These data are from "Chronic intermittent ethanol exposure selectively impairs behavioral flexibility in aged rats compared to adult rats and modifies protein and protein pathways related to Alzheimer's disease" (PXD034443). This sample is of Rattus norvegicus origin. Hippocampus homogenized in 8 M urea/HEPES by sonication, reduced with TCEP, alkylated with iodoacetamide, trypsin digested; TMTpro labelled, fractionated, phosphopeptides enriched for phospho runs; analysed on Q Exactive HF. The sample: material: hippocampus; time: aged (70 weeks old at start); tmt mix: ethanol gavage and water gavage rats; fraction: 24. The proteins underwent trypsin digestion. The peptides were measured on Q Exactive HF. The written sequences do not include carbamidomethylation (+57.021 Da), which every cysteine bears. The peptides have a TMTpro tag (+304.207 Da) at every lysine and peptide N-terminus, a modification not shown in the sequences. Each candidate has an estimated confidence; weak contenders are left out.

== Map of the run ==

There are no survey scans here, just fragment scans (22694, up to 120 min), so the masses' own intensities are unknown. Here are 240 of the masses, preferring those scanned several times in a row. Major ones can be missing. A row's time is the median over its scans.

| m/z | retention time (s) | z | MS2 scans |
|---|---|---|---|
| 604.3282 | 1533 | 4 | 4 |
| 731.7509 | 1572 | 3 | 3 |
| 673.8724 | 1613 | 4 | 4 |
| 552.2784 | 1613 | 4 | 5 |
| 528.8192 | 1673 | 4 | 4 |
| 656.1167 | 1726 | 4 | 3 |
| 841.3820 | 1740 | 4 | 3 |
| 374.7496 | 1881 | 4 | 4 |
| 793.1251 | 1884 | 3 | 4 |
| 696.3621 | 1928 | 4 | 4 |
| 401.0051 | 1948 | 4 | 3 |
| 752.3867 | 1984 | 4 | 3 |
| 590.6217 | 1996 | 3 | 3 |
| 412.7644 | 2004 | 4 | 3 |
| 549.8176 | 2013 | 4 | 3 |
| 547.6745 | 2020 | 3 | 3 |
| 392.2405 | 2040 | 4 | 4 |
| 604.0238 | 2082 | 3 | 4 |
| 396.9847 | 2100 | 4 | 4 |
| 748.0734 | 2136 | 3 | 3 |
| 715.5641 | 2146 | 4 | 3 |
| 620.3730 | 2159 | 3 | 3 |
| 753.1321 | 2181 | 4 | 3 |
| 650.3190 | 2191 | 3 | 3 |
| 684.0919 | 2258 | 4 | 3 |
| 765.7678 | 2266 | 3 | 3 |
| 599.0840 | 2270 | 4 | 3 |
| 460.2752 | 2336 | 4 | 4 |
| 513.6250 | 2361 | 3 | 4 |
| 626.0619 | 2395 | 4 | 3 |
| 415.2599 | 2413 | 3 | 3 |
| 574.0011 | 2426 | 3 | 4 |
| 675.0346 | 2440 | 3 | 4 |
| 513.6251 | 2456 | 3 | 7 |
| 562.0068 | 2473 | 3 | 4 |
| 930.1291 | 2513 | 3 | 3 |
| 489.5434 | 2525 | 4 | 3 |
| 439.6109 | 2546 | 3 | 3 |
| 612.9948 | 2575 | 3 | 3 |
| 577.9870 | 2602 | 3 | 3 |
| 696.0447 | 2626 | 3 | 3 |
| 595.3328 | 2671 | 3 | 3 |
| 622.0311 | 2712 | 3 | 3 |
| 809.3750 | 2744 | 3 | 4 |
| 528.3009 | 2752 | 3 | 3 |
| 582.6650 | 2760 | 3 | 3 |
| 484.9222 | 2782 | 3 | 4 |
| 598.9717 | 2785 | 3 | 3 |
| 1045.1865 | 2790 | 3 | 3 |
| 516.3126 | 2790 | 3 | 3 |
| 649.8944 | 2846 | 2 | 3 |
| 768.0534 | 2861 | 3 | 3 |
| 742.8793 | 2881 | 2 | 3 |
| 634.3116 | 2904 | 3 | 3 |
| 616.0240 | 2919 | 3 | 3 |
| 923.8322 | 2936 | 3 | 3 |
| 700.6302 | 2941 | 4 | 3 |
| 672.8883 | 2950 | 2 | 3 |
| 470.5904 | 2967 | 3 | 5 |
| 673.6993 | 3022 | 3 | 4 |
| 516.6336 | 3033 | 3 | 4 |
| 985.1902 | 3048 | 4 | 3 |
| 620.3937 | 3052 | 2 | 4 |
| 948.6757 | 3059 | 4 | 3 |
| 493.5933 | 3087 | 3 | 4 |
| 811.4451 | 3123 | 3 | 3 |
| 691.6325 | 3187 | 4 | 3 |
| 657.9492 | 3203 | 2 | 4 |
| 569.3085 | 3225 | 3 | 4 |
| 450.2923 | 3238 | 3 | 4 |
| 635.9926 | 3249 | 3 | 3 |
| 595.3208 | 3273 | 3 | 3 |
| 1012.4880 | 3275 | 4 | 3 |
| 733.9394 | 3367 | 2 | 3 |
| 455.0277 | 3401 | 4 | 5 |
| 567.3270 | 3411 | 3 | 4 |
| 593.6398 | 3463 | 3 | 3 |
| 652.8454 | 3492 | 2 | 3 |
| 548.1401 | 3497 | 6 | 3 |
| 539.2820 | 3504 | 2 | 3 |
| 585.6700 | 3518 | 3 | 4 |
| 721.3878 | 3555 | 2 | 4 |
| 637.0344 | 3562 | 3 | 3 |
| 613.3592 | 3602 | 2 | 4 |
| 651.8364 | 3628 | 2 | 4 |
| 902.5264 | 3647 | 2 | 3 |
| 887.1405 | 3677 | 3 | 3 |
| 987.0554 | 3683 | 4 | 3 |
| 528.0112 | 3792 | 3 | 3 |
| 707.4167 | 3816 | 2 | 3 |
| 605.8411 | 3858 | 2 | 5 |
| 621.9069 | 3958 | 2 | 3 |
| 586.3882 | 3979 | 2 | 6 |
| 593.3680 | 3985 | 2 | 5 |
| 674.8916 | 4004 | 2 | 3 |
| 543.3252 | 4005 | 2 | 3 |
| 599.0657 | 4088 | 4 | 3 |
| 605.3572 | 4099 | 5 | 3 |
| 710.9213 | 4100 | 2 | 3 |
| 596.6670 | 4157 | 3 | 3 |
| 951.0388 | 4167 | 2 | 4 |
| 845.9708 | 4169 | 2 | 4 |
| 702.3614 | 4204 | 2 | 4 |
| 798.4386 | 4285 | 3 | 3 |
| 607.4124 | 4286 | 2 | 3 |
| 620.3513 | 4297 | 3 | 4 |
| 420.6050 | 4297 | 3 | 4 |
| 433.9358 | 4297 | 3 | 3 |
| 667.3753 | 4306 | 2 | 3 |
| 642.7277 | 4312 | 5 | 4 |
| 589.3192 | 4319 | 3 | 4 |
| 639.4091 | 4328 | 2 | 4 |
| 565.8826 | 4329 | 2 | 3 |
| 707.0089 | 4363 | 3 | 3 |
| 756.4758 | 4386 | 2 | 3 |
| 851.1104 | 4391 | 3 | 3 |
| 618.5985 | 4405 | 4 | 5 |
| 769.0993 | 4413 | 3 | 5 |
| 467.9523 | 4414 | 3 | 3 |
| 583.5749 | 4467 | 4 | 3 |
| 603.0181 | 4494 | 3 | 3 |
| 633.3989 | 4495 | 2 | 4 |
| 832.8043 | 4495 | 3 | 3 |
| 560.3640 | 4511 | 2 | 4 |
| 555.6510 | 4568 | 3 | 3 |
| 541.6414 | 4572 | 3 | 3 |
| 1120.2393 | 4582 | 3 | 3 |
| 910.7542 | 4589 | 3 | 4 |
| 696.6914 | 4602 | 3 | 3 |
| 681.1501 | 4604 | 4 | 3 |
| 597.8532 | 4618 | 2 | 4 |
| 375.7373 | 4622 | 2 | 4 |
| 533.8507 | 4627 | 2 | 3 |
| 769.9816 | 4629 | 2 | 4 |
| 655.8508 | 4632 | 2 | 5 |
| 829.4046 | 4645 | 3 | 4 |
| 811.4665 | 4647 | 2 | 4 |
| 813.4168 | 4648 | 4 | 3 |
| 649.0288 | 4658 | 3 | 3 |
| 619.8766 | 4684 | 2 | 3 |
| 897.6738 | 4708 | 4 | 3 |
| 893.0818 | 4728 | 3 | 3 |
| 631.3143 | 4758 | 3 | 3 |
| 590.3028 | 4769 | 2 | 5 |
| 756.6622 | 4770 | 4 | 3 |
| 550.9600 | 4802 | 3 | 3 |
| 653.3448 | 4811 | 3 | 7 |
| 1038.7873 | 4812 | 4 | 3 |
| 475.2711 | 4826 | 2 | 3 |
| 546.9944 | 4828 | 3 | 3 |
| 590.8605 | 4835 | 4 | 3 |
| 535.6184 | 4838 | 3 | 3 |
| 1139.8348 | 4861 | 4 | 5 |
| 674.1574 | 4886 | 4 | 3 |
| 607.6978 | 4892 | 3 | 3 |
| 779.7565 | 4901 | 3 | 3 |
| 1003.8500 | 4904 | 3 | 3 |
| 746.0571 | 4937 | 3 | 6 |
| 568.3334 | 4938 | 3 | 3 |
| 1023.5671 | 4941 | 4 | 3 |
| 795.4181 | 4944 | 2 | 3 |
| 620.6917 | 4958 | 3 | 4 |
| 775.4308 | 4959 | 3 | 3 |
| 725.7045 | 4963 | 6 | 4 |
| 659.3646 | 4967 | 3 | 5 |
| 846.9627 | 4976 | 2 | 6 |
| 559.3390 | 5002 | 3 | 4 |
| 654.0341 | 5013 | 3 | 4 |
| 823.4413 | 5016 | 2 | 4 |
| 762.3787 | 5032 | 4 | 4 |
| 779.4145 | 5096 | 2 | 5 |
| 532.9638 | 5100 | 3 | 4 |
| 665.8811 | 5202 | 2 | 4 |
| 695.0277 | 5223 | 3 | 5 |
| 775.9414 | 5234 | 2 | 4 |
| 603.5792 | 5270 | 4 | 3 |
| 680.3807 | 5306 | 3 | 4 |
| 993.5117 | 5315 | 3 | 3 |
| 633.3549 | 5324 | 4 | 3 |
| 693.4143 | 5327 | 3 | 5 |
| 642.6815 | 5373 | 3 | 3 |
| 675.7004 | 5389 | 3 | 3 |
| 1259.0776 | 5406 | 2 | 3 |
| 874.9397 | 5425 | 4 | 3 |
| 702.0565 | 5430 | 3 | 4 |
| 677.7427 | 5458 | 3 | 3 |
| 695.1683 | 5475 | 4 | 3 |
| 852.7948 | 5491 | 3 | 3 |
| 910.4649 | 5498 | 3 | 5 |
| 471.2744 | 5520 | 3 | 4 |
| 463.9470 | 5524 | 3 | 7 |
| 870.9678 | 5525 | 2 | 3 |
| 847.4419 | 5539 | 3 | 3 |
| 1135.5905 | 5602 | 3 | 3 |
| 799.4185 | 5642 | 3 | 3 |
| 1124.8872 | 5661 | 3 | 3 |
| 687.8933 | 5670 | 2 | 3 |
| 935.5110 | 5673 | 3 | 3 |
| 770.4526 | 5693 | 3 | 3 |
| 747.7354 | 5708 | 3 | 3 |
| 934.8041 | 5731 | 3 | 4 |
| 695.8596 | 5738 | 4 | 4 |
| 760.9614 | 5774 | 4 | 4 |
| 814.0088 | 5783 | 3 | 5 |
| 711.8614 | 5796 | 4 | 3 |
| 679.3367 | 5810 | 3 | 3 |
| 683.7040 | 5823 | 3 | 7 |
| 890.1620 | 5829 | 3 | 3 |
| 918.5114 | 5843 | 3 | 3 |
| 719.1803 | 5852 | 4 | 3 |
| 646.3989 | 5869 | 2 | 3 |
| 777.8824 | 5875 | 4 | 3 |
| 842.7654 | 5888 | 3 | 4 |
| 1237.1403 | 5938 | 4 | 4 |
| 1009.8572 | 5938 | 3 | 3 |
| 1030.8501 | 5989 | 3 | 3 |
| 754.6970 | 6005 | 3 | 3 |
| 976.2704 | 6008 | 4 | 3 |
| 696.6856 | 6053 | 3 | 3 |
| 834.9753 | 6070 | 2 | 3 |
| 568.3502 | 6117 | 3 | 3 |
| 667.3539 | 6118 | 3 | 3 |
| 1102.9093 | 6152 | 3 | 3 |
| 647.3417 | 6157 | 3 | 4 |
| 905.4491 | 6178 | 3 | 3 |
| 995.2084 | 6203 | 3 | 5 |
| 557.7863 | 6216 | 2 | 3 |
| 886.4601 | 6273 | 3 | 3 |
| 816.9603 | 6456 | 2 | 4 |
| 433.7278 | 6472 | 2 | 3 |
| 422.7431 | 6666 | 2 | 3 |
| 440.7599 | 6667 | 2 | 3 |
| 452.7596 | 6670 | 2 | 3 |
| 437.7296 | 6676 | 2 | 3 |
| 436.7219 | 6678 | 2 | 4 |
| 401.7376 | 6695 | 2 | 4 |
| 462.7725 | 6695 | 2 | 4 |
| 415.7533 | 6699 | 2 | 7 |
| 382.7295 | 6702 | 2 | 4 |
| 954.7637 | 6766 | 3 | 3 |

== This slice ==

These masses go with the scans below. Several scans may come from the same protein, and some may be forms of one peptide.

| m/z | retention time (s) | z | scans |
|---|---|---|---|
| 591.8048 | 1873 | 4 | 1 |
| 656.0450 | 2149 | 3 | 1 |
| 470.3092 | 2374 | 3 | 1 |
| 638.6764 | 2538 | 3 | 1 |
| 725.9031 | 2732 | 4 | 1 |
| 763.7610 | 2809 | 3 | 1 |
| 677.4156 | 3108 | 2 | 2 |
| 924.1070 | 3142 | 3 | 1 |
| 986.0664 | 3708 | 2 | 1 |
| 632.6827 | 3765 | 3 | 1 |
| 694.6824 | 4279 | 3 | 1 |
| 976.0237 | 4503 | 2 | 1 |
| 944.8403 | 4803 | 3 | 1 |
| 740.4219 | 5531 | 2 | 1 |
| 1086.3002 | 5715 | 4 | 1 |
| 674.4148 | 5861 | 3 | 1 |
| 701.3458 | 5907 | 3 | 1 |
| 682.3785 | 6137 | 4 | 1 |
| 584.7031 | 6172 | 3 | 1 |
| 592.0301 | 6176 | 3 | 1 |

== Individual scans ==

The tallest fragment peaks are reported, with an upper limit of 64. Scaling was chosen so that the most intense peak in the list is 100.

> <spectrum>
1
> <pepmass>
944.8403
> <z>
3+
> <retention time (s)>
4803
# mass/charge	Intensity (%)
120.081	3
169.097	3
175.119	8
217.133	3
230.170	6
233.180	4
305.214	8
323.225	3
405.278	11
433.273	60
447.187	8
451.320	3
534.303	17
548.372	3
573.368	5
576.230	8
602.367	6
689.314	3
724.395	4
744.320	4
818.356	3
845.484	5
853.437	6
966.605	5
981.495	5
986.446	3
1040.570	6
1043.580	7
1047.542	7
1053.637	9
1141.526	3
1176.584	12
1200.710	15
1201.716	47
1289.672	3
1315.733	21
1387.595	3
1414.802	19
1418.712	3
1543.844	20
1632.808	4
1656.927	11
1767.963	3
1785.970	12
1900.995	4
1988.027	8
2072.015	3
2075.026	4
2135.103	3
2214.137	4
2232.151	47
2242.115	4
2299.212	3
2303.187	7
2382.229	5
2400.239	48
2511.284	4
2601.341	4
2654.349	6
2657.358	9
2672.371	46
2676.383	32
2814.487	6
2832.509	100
Best match: QPAPFSDEIEVDFSKPYVR
How sure: 0.99
Could also be: -
Identified fragments:
* 175.119 = y1
* 534.303 = y4
* 966.605 = y5
* 1053.637 = y6
* 1200.710 = y7
* 1315.733 = y8
* 1414.802 = y9
* 1543.844 = y10
* 1656.927 = y11
* 1785.970 = y12
* 1900.995 = y13
* 1988.027 = y14
* 2135.103 = y15
* 2232.151 = y16
* 2303.187 = y17
* 2400.239 = y18
* 433.273 = b1
* 845.484 = b5
* 1047.542 = b7
* 1176.584 = b8
* 1289.672 = b9
* 1418.712 = b10
* 1632.808 = b12
* 2299.212 = b15
* 1767.963 = y12-H2O
* 2214.137 = y16-H2O
* 2382.229 = y18-H2O
* 405.278 = a1
* 573.368 = a3
* 2832.509 = parent
* 169.097 = int. PA
* 447.187 = int. PFSD
* 576.230 = int. PFSDE
* 689.314 = int. PFSDEI
* 120.081 = F immonium
* 305.214 = cleaved tag

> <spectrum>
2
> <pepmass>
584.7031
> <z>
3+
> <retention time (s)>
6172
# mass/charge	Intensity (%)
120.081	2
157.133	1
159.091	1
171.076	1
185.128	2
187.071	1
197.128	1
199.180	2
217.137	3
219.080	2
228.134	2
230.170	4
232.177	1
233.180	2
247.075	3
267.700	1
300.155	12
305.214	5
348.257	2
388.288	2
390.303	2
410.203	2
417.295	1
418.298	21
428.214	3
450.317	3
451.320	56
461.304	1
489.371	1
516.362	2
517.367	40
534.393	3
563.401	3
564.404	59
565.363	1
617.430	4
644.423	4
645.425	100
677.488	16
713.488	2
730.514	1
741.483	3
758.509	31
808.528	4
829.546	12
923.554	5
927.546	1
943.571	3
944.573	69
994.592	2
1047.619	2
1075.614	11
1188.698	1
Best match: LVQLADMLLK
How sure: 0.99
Could also be: -
Identified fragments:
* 451.320 = y1
* 564.404 = y2
* 677.488 = y3
* 808.528 = y4
* 923.554 = y5
* 994.592 = y6
* 418.298 = b1
* 517.367 = b2
* 645.425 = b3
* 758.509 = b4
* 829.546 = b5
* 944.573 = b6
* 1075.614 = b7
* 1188.698 = b8
* 741.483 = b4-NH3
* 927.546 = b6-NH3
* 390.303 = a1
* 489.371 = a2
* 617.430 = a3
* 730.514 = a4
* 1047.619 = a7
* 157.133 = int. LA-CO
* 185.128 = int. LA
* 187.071 = int. AD
* 219.080 = int. DM-CO
* 228.134 = int. VQ
* 247.075 = int. DM
* 300.155 = int. LAD
* 428.214 = int. QLAD
* 305.214 = cleaved tag

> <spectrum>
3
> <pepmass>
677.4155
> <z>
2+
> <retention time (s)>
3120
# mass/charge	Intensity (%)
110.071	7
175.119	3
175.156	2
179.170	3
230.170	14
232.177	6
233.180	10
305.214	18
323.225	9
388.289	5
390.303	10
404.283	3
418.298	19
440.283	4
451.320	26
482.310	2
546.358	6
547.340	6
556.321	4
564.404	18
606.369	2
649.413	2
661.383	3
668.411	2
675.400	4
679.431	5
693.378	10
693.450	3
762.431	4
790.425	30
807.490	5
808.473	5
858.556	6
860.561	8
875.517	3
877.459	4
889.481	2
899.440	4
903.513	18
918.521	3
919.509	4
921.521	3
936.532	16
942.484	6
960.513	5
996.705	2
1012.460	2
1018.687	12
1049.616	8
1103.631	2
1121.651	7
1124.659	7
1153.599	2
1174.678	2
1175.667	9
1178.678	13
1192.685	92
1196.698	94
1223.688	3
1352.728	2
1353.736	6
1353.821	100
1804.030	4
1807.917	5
Best match: LEGADIK
How sure: 0.95
Could also be: -
Identified fragments:
* 451.320 = y1
* 564.404 = y2
* 679.431 = y3
* 807.490 = y5
* 936.532 = y6
* 418.298 = b1
* 547.340 = b2
* 675.400 = b4
* 790.425 = b5
* 903.513 = b6
* 918.521 = y6-H2O
* 919.509 = y6-NH3
* 390.303 = a1
* 762.431 = a5
* 875.517 = a6
* 668.411 = parent-H2O++
* 1353.821 = parent
* 305.214 = cleaved tag

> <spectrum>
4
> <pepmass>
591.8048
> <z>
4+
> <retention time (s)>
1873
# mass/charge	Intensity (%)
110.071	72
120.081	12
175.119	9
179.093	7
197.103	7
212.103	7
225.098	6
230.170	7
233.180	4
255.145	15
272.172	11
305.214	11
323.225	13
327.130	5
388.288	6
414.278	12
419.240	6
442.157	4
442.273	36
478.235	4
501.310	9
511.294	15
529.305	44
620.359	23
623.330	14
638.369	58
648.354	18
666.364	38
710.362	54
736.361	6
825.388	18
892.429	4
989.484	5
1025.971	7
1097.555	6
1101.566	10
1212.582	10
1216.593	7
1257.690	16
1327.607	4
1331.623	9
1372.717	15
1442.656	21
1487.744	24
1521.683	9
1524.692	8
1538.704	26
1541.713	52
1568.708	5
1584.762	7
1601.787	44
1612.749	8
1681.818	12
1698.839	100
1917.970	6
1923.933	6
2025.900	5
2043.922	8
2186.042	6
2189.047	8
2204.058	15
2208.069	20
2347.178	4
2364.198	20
Best match: HSHPNDDKDSGFFPR
How sure: 0.99
Could also be: -
Identified fragments:
* 175.119 = y1
* 272.172 = y2
* 419.240 = y3
* 623.330 = y5
* 710.362 = y6
* 825.388 = y7
* 1257.690 = y8
* 1372.717 = y9
* 1487.744 = y10
* 1601.787 = y11
* 1698.839 = y12
* 442.273 = b1
* 529.305 = b2
* 666.364 = b3
* 255.145 = b4+++
* 1584.762 = y11-NH3
* 1681.818 = y12-NH3
* 511.294 = b2-H2O
* 648.354 = b3-H2O
* 414.278 = a1
* 501.310 = a2
* 638.369 = a3
* 2364.198 = parent
* 197.103 = int. SH-CO
* 212.103 = int. PN
* 225.098 = int. SH
* 327.130 = int. PND
* 442.157 = int. PNDD
* 989.484 = int. PNDDKD
* 110.071 = H immonium
* 120.081 = F immonium
* 305.214 = cleaved tag

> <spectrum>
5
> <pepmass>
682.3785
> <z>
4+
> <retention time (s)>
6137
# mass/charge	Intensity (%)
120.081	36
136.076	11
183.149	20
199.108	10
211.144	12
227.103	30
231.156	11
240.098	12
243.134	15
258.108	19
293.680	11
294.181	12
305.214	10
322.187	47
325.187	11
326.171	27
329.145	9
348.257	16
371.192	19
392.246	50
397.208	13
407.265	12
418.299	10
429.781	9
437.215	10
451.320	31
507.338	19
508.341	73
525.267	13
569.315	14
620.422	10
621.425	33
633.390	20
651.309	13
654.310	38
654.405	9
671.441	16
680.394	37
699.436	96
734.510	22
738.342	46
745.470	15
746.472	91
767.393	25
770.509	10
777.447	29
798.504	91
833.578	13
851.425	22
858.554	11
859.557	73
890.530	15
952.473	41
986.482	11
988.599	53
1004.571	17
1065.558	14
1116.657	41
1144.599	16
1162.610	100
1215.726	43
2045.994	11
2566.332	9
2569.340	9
Best match: SPPLVPEVAQEIPLTLSVDDFR
How sure: 0.99
Could also be: -
Identified fragments:
* 322.187 = y2
* 437.215 = y3
* 651.309 = y5
* 738.342 = y6
* 851.425 = y7
* 952.473 = y8
* 1065.558 = y9
* 1162.610 = y10
* 392.246 = b1
* 699.436 = b4
* 798.504 = b5
* 1144.599 = y10-H2O
* 671.441 = a4
* 770.509 = a5
* 326.171 = int. VPE
* 329.145 = int. AQE
* 371.192 = int. QEI
* 397.208 = int. PEVA
* 407.265 = int. PPLV
* 525.267 = int. PEVAQ
* 654.310 = int. PEVAQE
* 120.081 = F immonium
* 305.214 = cleaved tag

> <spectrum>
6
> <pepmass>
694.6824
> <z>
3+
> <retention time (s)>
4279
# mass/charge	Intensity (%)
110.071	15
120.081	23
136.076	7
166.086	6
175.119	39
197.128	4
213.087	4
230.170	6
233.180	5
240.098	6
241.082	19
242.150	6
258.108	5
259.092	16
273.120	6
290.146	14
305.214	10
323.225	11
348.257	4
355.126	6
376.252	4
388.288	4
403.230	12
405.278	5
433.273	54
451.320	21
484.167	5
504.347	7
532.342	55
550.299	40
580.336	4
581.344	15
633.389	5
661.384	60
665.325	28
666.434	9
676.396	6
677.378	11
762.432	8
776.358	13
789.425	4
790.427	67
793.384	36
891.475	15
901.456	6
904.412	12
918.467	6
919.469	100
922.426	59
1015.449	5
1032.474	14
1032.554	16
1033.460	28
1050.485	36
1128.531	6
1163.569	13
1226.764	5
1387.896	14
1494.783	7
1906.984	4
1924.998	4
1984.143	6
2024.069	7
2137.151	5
Best match: QVEEELQEQDFLDR
How sure: 0.99
Could also be: -
Identified fragments:
* 175.119 = y1
* 290.146 = y2
* 403.230 = y3
* 550.299 = y4
* 665.325 = y5
* 793.384 = y6
* 922.426 = y7
* 1050.485 = y8
* 1163.569 = y9
* 433.273 = b1
* 532.342 = b2
* 661.384 = b3
* 790.427 = b4
* 919.469 = b5
* 1032.554 = b6
* 273.120 = y2-NH3
* 776.358 = y6-NH3
* 904.412 = y7-H2O
* 1032.474 = y8-H2O
* 1033.460 = y8-NH3
* 901.456 = b5-H2O
* 405.278 = a1
* 504.347 = a2
* 633.389 = a3
* 762.432 = a4
* 891.475 = a5
* 240.098 = int. QE-H2O
* 241.082 = int. EE-H2O
* 242.150 = int. LQ
* 258.108 = int. QE
* 259.092 = int. EE
* 120.081 = F immonium
* 305.214 = cleaved tag

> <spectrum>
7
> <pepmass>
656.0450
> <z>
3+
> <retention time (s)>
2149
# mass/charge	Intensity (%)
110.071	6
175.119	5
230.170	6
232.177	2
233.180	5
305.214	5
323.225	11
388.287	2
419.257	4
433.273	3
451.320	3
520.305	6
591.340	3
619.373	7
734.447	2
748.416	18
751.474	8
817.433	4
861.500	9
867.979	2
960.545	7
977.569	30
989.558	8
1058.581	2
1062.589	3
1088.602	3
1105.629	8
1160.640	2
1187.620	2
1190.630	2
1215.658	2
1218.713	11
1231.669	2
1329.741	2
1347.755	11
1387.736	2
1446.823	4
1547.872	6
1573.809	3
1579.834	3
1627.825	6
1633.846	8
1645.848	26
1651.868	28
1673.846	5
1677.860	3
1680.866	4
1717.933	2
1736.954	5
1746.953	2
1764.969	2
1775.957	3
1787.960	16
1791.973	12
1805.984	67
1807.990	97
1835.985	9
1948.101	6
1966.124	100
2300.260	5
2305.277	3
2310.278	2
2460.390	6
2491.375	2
Best match: NTVELQPESGKR
How sure: 0.99
Could also be: -
Identified fragments:
* 175.119 = y1
* 751.474 = y4
* 977.569 = y6
* 1105.629 = y7
* 1218.713 = y8
* 1347.755 = y9
* 1446.823 = y10
* 1547.872 = y11
* 419.257 = b1
* 520.305 = b2
* 619.373 = b3
* 748.416 = b4
* 861.500 = b5
* 989.558 = b6
* 1215.658 = b8
* 734.447 = y4-NH3
* 960.545 = y6-NH3
* 1088.602 = y7-NH3
* 1329.741 = y9-H2O
* 1966.124 = parent
* 305.214 = cleaved tag

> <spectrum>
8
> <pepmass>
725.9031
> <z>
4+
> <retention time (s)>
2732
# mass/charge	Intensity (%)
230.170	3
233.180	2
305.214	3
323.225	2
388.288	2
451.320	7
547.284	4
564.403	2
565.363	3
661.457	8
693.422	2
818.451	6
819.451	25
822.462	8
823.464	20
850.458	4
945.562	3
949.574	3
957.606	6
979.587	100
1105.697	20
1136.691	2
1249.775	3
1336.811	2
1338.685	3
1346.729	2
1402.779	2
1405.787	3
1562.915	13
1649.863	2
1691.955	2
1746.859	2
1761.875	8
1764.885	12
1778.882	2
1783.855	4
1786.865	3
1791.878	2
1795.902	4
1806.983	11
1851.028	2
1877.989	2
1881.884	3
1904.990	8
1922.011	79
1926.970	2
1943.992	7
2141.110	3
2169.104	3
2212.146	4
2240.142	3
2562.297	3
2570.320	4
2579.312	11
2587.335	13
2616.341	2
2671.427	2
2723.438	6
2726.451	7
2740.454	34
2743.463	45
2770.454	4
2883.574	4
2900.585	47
Best match: RKPDQTLDEDDPGAAPLK and a sodium ion in place of a proton (+21.982 Da), position not fixed by the fragments
How sure: 0.90
Could also be: -
Identified fragments:
* 451.320 = y1
* 564.403 = y2
* 661.457 = y3
* 957.606 = y7
* 1338.685 = y10
* 1795.902 = y14
* 1105.697 = b4
* 1562.915 = b8
* 1691.955 = b9
* 1806.983 = b10
* 1943.992 = b11
* 2169.104 = b14
* 2240.142 = b15
* 1778.882 = y14-NH3
* 1926.970 = b11-NH3
* 2141.110 = a14
* 2212.146 = a15
* 2900.585 = parent
* 305.214 = cleaved tag

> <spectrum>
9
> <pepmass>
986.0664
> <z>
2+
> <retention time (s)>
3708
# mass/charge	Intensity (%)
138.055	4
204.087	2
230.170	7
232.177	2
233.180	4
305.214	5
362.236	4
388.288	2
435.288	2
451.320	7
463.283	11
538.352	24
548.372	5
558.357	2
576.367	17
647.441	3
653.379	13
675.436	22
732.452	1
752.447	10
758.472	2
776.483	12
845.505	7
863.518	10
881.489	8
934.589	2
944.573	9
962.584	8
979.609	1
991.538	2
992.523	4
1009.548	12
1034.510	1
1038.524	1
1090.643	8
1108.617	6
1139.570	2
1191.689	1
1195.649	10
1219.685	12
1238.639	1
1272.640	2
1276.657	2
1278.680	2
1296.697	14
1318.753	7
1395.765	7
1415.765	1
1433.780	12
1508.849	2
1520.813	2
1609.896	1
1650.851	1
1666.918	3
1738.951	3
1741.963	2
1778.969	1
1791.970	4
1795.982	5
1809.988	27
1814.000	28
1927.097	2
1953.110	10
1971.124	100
Best match: GTIVTSVQEVDSK
How sure: 0.99
Could also be: -
Identified fragments:
* 451.320 = y1
* 538.352 = y2
* 653.379 = y3
* 752.447 = y4
* 881.489 = y5
* 1009.548 = y6
* 1108.617 = y7
* 1195.649 = y8
* 1296.697 = y9
* 1395.765 = y10
* 1508.849 = y11
* 1609.896 = y12
* 362.236 = b1
* 463.283 = b2
* 576.367 = b3
* 675.436 = b4
* 776.483 = b5
* 863.518 = b6
* 962.584 = b7
* 1090.643 = b8
* 1219.685 = b9
* 1318.753 = b10
* 1433.780 = b11
* 1520.813 = b12
* 991.538 = y6-H2O
* 992.523 = y6-NH3
* 1278.680 = y9-H2O
* 558.357 = b3-H2O
* 758.472 = b5-H2O
* 845.505 = b6-H2O
* 944.573 = b7-H2O
* 1415.765 = b11-H2O
* 435.288 = a2
* 548.372 = a3
* 647.441 = a4
* 934.589 = a7
* 1191.689 = a9
* 1971.124 = parent
* 305.214 = cleaved tag

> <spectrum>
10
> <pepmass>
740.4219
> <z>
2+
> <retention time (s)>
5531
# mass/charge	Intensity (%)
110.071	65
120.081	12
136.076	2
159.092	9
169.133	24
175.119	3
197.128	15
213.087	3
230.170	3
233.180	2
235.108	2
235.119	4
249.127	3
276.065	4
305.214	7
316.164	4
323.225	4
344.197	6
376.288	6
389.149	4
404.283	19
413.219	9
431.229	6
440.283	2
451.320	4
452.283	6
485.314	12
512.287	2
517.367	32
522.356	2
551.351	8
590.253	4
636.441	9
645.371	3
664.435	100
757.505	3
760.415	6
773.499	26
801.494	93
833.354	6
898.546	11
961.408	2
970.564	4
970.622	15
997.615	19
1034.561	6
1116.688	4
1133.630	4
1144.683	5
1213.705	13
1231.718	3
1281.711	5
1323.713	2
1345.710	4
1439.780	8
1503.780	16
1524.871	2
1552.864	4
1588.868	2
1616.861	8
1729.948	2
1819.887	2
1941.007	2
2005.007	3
Best match: VIFHPVFSVM
How sure: 0.99
Could also be: -
Identified fragments:
* 249.127 = y2
* 404.283 = b1
* 517.367 = b2
* 664.435 = b3
* 801.494 = b4
* 898.546 = b5
* 997.615 = b6
* 1144.683 = b7
* 1231.718 = b8
* 1213.705 = b8-H2O
* 376.288 = a1
* 636.441 = a3
* 773.499 = a4
* 1116.688 = a7
* 169.133 = int. PV-CO
* 197.128 = int. PV
* 235.108 = int. FS
* 235.119 = int. HP
* 344.197 = int. PVF
* 431.229 = int. PVFS
* 110.071 = H immonium
* 120.081 = F immonium
* 305.214 = cleaved tag

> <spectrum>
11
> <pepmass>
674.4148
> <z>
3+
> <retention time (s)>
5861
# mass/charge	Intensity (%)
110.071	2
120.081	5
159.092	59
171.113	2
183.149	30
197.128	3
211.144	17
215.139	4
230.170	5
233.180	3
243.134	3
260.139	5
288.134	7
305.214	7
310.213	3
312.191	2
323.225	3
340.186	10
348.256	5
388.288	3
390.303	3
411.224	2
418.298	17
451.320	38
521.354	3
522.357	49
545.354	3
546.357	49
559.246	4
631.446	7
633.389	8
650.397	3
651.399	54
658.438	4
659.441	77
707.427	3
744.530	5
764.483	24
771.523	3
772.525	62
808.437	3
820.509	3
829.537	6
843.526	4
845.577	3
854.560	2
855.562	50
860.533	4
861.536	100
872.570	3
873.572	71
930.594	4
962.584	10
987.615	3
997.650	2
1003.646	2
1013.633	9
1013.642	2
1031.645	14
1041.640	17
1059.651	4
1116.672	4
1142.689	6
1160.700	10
Best match: LQLLTWTPLEAK
How sure: 0.99
Could also be: -
Identified fragments:
* 451.320 = y1
* 522.357 = y2
* 651.399 = y3
* 764.483 = y4
* 861.536 = y5
* 962.584 = y6
* 418.298 = b1
* 546.357 = b2
* 659.441 = b3
* 772.525 = b4
* 873.572 = b5
* 1059.651 = b6
* 1160.700 = b7
* 633.389 = y3-H2O
* 843.526 = y5-H2O
* 855.562 = b5-H2O
* 1041.640 = b6-H2O
* 1142.689 = b7-H2O
* 390.303 = a1
* 631.446 = a3
* 744.530 = a4
* 845.577 = a5
* 183.149 = int. PL-CO
* 197.128 = int. LT-H2O
* 211.144 = int. PL
* 215.139 = int. LT
* 243.134 = int. LE
* 260.139 = int. TW-CO
* 288.134 = int. TW
* 312.191 = int. TPL
* 340.186 = int. PLE
* 411.224 = int. PLEA
* 159.092 = W immonium
* 305.214 = cleaved tag

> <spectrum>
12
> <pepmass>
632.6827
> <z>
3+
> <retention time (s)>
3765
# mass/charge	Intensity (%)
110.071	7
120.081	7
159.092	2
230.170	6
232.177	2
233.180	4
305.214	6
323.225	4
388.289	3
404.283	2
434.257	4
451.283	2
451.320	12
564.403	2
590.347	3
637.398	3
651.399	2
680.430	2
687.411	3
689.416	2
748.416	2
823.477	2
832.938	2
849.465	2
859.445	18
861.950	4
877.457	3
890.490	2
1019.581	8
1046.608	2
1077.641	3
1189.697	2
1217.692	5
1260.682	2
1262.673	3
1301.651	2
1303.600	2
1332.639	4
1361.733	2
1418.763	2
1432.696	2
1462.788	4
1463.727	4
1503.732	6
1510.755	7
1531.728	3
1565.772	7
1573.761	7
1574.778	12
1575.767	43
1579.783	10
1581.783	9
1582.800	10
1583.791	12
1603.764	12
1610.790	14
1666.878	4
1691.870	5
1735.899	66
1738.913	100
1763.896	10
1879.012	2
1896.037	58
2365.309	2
Best match: unknown

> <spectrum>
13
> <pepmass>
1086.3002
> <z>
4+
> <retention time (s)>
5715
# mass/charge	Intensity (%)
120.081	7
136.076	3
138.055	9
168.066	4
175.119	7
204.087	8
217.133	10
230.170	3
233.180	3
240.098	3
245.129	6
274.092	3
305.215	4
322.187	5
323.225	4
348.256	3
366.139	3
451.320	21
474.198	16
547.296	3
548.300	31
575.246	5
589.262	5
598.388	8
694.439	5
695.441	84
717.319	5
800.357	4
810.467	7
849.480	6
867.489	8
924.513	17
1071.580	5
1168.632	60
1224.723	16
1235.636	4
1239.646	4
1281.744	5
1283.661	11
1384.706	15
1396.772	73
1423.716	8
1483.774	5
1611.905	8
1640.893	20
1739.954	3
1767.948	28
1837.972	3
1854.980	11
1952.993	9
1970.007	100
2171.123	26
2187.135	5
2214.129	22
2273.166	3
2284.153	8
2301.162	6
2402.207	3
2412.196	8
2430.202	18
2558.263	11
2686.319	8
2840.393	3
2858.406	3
Best match: GADPFKGDPFQSDPFSEQQTAVTDPFGGDPFK
How sure: 0.99
Could also be: -
Identified fragments:
* 451.320 = y1
* 598.388 = y2
* 695.441 = y3
* 810.467 = y4
* 867.489 = y5
* 924.513 = y6
* 1071.580 = y7
* 1168.632 = y8
* 1283.661 = y9
* 1384.706 = y10
* 1483.774 = y11
* 548.300 = b3
* 1224.723 = b6
* 1281.744 = b7
* 1396.772 = b8
* 1640.893 = b10
* 849.480 = y5-H2O
* 1837.972 = b12-H2O
* 1952.993 = b13-H2O
* 2284.153 = b16-H2O
* 217.133 = int. PF-CO
* 245.129 = int. PF
* 474.198 = int. PFGGD
* 575.246 = int. PFQSD
* 589.262 = int. PFSEQ
* 717.319 = int. PFSEQQ
* 120.081 = F immonium
* 305.215 = cleaved tag

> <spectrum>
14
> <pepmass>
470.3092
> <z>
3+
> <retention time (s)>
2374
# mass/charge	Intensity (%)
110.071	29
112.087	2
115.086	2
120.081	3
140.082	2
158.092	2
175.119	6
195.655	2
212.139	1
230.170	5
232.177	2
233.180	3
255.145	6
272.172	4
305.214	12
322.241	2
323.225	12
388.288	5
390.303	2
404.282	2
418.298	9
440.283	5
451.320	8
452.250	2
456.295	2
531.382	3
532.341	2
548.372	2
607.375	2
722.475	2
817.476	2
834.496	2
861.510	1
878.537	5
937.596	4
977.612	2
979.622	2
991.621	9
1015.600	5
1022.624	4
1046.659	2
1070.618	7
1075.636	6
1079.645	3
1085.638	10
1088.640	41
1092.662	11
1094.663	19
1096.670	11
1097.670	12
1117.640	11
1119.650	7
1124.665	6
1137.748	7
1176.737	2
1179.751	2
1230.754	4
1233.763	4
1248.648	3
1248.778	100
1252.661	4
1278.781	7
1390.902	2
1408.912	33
Best match: LLSSKPR
How sure: 0.90
Could also be: -
Identified fragments:
* 175.119 = y1
* 272.172 = y2
* 878.537 = y5
* 991.621 = y6
* 418.298 = b1
* 531.382 = b2
* 1137.748 = b5
* 158.092 = y1-NH3
* 255.145 = y2-NH3
* 861.510 = y5-NH3
* 390.303 = a1
* 1408.912 = parent
* 112.087 = R-NH3 immonium
* 305.214 = cleaved tag

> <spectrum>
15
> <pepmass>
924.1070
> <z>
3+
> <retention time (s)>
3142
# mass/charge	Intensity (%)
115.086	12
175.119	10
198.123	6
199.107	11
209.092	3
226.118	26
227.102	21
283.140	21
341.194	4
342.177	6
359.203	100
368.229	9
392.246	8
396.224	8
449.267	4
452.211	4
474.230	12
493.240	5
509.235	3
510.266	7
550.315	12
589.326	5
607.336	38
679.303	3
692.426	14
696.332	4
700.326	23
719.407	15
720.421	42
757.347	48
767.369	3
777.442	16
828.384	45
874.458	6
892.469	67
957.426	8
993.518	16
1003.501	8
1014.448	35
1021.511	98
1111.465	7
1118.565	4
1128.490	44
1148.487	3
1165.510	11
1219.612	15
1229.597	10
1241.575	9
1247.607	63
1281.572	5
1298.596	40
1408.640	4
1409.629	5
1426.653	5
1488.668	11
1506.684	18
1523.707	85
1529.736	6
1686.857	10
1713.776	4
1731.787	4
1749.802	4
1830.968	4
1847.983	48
Best match: SGTGIGDEPEPQGLNGEAGPEDPSR
How sure: 0.99
Could also be: -
Identified fragments:
* 175.119 = y1
* 359.203 = y3
* 474.230 = y4
* 700.326 = y6
* 757.347 = y7
* 828.384 = y8
* 957.426 = y9
* 1014.448 = y10
* 1128.490 = y11
* 1241.575 = y12
* 1298.596 = y13
* 1426.653 = y14
* 1523.707 = y15
* 1749.802 = y17
* 392.246 = b1
* 449.267 = b2
* 550.315 = b3
* 607.336 = b4
* 720.421 = b5
* 777.442 = b6
* 892.469 = b7
* 1021.511 = b8
* 1118.565 = b9
* 1247.607 = b10
* 1529.736 = b13
* 341.194 = y3-H2O
* 342.177 = y3-NH3
* 1111.465 = y11-NH3
* 1281.572 = y13-NH3
* 1408.640 = y14-H2O
* 1409.629 = y14-NH3
* 1506.684 = y15-NH3
* 1731.787 = y17-H2O
* 589.326 = b4-H2O
* 874.458 = b7-H2O
* 1003.501 = b8-H2O
* 1229.597 = b10-H2O
* 692.426 = a5
* 993.518 = a8
* 1219.612 = a10
* 198.123 = int. PQ-CO
* 199.107 = int. EP-CO
* 209.092 = int. EP-H2O
* 226.118 = int. PQ
* 227.102 = int. EP
* 283.140 = int. PQG
* 396.224 = int. PQGL
* 452.211 = int. PEPQ
* 509.235 = int. PEPQG
* 510.266 = int. PQGLN

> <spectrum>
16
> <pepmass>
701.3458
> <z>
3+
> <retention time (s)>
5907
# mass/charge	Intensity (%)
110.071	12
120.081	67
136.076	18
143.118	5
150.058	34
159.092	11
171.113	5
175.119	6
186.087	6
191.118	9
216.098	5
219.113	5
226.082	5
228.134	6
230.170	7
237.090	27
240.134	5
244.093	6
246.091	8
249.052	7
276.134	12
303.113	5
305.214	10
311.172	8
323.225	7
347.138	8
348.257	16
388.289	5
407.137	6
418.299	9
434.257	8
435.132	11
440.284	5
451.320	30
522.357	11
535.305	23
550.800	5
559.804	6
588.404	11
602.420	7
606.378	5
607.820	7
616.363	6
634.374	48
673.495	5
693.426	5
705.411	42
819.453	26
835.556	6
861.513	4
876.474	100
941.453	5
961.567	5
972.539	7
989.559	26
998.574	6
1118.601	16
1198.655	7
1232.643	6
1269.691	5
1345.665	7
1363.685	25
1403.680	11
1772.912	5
Best match: ETVANGLENMGVAFQSM
How sure: 0.99
Could also be: -
Identified fragments:
* 150.058 = y1
* 237.090 = y2
* 434.257 = b1
* 535.305 = b2
* 634.374 = b3
* 705.411 = b4
* 819.453 = b5
* 876.474 = b6
* 989.559 = b7
* 1118.601 = b8
* 1232.643 = b9
* 1363.685 = b10
* 347.138 = y3-H2O
* 616.363 = b3-H2O
* 972.539 = b7-NH3
* 1345.665 = b10-H2O
* 1403.680 = b11-NH3
* 606.378 = a3
* 961.567 = a7
* 143.118 = int. VA-CO
* 171.113 = int. VA
* 186.087 = int. AN
* 191.118 = int. AF-CO
* 216.098 = int. QS
* 219.113 = int. AF
* 226.082 = int. EN-H2O
* 228.134 = int. GVA
* 244.093 = int. EN
* 246.091 = int. NM
* 276.134 = int. FQ
* 303.113 = int. NMG
* 120.081 = F immonium
* 305.214 = cleaved tag

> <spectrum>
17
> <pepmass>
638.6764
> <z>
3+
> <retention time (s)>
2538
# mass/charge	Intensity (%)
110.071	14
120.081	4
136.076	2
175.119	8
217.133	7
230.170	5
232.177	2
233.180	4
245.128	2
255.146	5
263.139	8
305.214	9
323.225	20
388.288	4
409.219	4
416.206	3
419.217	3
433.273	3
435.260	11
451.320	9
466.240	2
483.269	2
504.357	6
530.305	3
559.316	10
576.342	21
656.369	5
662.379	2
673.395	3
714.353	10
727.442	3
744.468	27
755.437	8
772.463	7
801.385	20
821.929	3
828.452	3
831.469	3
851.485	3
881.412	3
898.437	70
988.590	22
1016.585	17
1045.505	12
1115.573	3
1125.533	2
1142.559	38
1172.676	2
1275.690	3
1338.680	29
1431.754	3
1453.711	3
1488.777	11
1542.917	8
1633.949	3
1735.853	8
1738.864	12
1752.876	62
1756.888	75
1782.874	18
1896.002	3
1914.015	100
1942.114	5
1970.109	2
Best match: RDPVPFPSGSSGPGPR
How sure: 0.99
Could also be: -
Identified fragments:
* 175.119 = y1
* 483.269 = y5
* 714.353 = y8
* 801.385 = y9
* 898.437 = y10
* 1045.505 = y11
* 1142.559 = y12
* 1338.680 = y14
* 1453.711 = y15
* 576.342 = b2
* 673.395 = b3
* 772.463 = b4
* 435.260 = b5++
* 1016.585 = b6
* 1431.754 = b11
* 1488.777 = b12
* 821.929 = b14++
* 255.146 = y2-NH3
* 409.219 = y4-NH3
* 466.240 = y5-NH3
* 881.412 = y10-NH3
* 1125.533 = y12-NH3
* 559.316 = b2-NH3
* 656.369 = b3-NH3
* 755.437 = b4-NH3
* 744.468 = a4
* 988.590 = a6
* 1914.015 = parent
* 120.081 = F immonium
* 305.214 = cleaved tag

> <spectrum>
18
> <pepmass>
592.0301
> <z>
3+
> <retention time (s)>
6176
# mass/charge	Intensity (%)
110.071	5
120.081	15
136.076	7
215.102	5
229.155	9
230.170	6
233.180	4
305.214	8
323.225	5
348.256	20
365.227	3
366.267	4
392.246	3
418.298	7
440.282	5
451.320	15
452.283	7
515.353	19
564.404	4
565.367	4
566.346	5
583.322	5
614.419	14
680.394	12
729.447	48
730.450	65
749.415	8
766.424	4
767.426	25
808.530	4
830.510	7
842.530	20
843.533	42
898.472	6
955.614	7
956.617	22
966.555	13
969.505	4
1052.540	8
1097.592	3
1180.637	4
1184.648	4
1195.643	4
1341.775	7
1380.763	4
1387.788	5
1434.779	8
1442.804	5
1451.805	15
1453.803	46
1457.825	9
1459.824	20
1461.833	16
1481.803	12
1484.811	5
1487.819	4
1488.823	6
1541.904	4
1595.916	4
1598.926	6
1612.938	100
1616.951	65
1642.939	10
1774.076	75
Best match: LVQLADMLLK and a sodium ion in place of a proton (+21.982 Da), position not fixed by the fragments
How sure: 0.40
Could also be: -
Identified fragments:
* 451.320 = y1
* 564.404 = y2
* 808.530 = y4
* 418.298 = b1
* 966.555 = b6
* 1097.592 = b7
* 1774.076 = parent
* 305.214 = cleaved tag

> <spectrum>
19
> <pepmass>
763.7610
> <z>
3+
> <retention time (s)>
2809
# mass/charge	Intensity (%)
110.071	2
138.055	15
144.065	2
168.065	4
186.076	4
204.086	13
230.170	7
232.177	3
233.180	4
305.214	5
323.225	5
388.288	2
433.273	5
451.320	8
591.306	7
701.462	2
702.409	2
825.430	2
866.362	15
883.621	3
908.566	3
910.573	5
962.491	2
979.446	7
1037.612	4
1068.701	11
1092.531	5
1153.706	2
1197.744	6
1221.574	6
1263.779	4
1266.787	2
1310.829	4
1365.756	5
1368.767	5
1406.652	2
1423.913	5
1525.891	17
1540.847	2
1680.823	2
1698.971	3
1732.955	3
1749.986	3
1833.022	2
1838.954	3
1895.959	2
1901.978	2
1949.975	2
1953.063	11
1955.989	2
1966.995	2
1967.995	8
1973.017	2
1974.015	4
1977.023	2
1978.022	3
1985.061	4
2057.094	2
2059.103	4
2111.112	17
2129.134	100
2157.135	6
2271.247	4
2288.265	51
Best match: GNDCDLLEGQKK
How sure: 0.99
Could also be: -
Identified fragments:
* 451.320 = y1
* 883.621 = y2
* 1068.701 = y4
* 1197.744 = y5
* 1310.829 = y6
* 1423.913 = y7
* 1698.971 = y9
* 591.306 = b3
* 866.362 = b5
* 979.446 = b6
* 1092.531 = b7
* 1221.574 = b8
* 1406.652 = b10
* 1838.954 = b11
* 305.214 = cleaved tag

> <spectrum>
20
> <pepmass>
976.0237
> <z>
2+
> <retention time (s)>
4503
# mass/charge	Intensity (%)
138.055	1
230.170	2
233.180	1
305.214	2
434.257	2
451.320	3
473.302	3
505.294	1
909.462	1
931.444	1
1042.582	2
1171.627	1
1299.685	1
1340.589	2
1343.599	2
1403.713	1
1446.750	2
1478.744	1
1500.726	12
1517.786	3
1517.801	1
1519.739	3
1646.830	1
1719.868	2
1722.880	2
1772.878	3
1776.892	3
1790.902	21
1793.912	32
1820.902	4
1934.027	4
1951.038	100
Best match: EAFQEALAAAGDK + a sodium ion in place of a proton (+21.982 Da) (site open)
How sure: 0.40
Could also be: -
Identified fragments:
* 451.320 = y1
* 1042.582 = y8
* 1171.627 = y9
* 1299.685 = y10
* 1446.750 = y11
* 1517.786 = y12
* 434.257 = b1
* 505.294 = b2
* 909.462 = b5
* 1500.726 = b12
* 1951.038 = parent
* 305.214 = cleaved tag

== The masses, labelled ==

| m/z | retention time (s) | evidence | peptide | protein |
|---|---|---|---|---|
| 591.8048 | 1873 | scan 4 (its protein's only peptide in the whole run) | HSHPNDDKDSGFFPR | Slc4a3 (rests on one peptide) |
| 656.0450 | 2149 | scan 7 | NTVELQPESGKR | Ppm1g |
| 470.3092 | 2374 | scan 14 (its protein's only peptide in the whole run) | LLSSKPR | Eif2ak2 (rests on one peptide) |
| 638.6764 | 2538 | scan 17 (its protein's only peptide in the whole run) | RDPVPFPSGSSGPGPR | RCG46680, isoform CRA_b (A6IY09) (rests on one peptide) |
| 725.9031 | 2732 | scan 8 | RKPDQTLDEDDPGAAPLK with a sodium ion in place of a proton (+21.982 Da) (unlocalised) | Bsg |
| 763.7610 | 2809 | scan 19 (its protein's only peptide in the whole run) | GNDCDLLEGQKK | Odr4 (rests on one peptide) |
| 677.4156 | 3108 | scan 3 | LEGADIK | Mybbp1a |
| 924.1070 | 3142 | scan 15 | SGTGIGDEPEPQGLNGEAGPEDPSR | Ppm1g |
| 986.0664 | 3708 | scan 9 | GTIVTSVQEVDSK | Bsg |
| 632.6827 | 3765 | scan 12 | unknown | - |
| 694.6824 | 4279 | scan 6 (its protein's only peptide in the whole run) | QVEEELQEQDFLDR | Paip2b (rests on one peptide) |
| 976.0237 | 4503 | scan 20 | EAFQEALAAAGDK with a sodium ion in place of a proton (+21.982 Da); the site is not settled (only a guess) | Txn, if the peptide is right |
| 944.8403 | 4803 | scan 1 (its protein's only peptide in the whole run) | QPAPFSDEIEVDFSKPYVR | Pcyt1a (rests on one peptide) |
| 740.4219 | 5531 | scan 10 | VIFHPVFSVM | Pafah1b1 |
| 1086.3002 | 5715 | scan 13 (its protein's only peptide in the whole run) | GADPFKGDPFQSDPFSEQQTAVTDPFGGDPFK | Eps15l1 (rests on one peptide) |
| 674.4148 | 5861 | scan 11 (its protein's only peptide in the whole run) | LQLLTWTPLEAK | Paxbp1 (rests on one peptide) |
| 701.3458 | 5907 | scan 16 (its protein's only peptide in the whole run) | ETVANGLENMGVAFQSM | Ptgr2 (rests on one peptide) |
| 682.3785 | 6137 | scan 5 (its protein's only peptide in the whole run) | SPPLVPEVAQEIPLTLSVDDFR | Ocln (rests on one peptide) |
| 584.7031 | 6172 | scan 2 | LVQLADMLLK | Mybbp1a |
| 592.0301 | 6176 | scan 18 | LVQLADMLLK, carrying a sodium ion in place of a proton (+21.982 Da) at an undetermined site (only a guess) | Mybbp1a, if the peptide is right |

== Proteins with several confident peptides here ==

- Scans 2 and 3: 2 peptides of Myb-binding protein 1A (Mybbp1a, O35821). These scans cover residues 543-552 and 946-952 of its 1344 residues. Scan 18 may belong here too.
- Scans 7 and 15: 2 peptides of Protein phosphatase 1G (Ppm1g, F1LNI5). These scans cover residues 173-197 and 506-517 of its 542 residues.
- Scans 8 and 9: 2 peptides of Basigin (Bsg, P26453). These scans cover residues 140-152 and 352-369 of its 388 residues.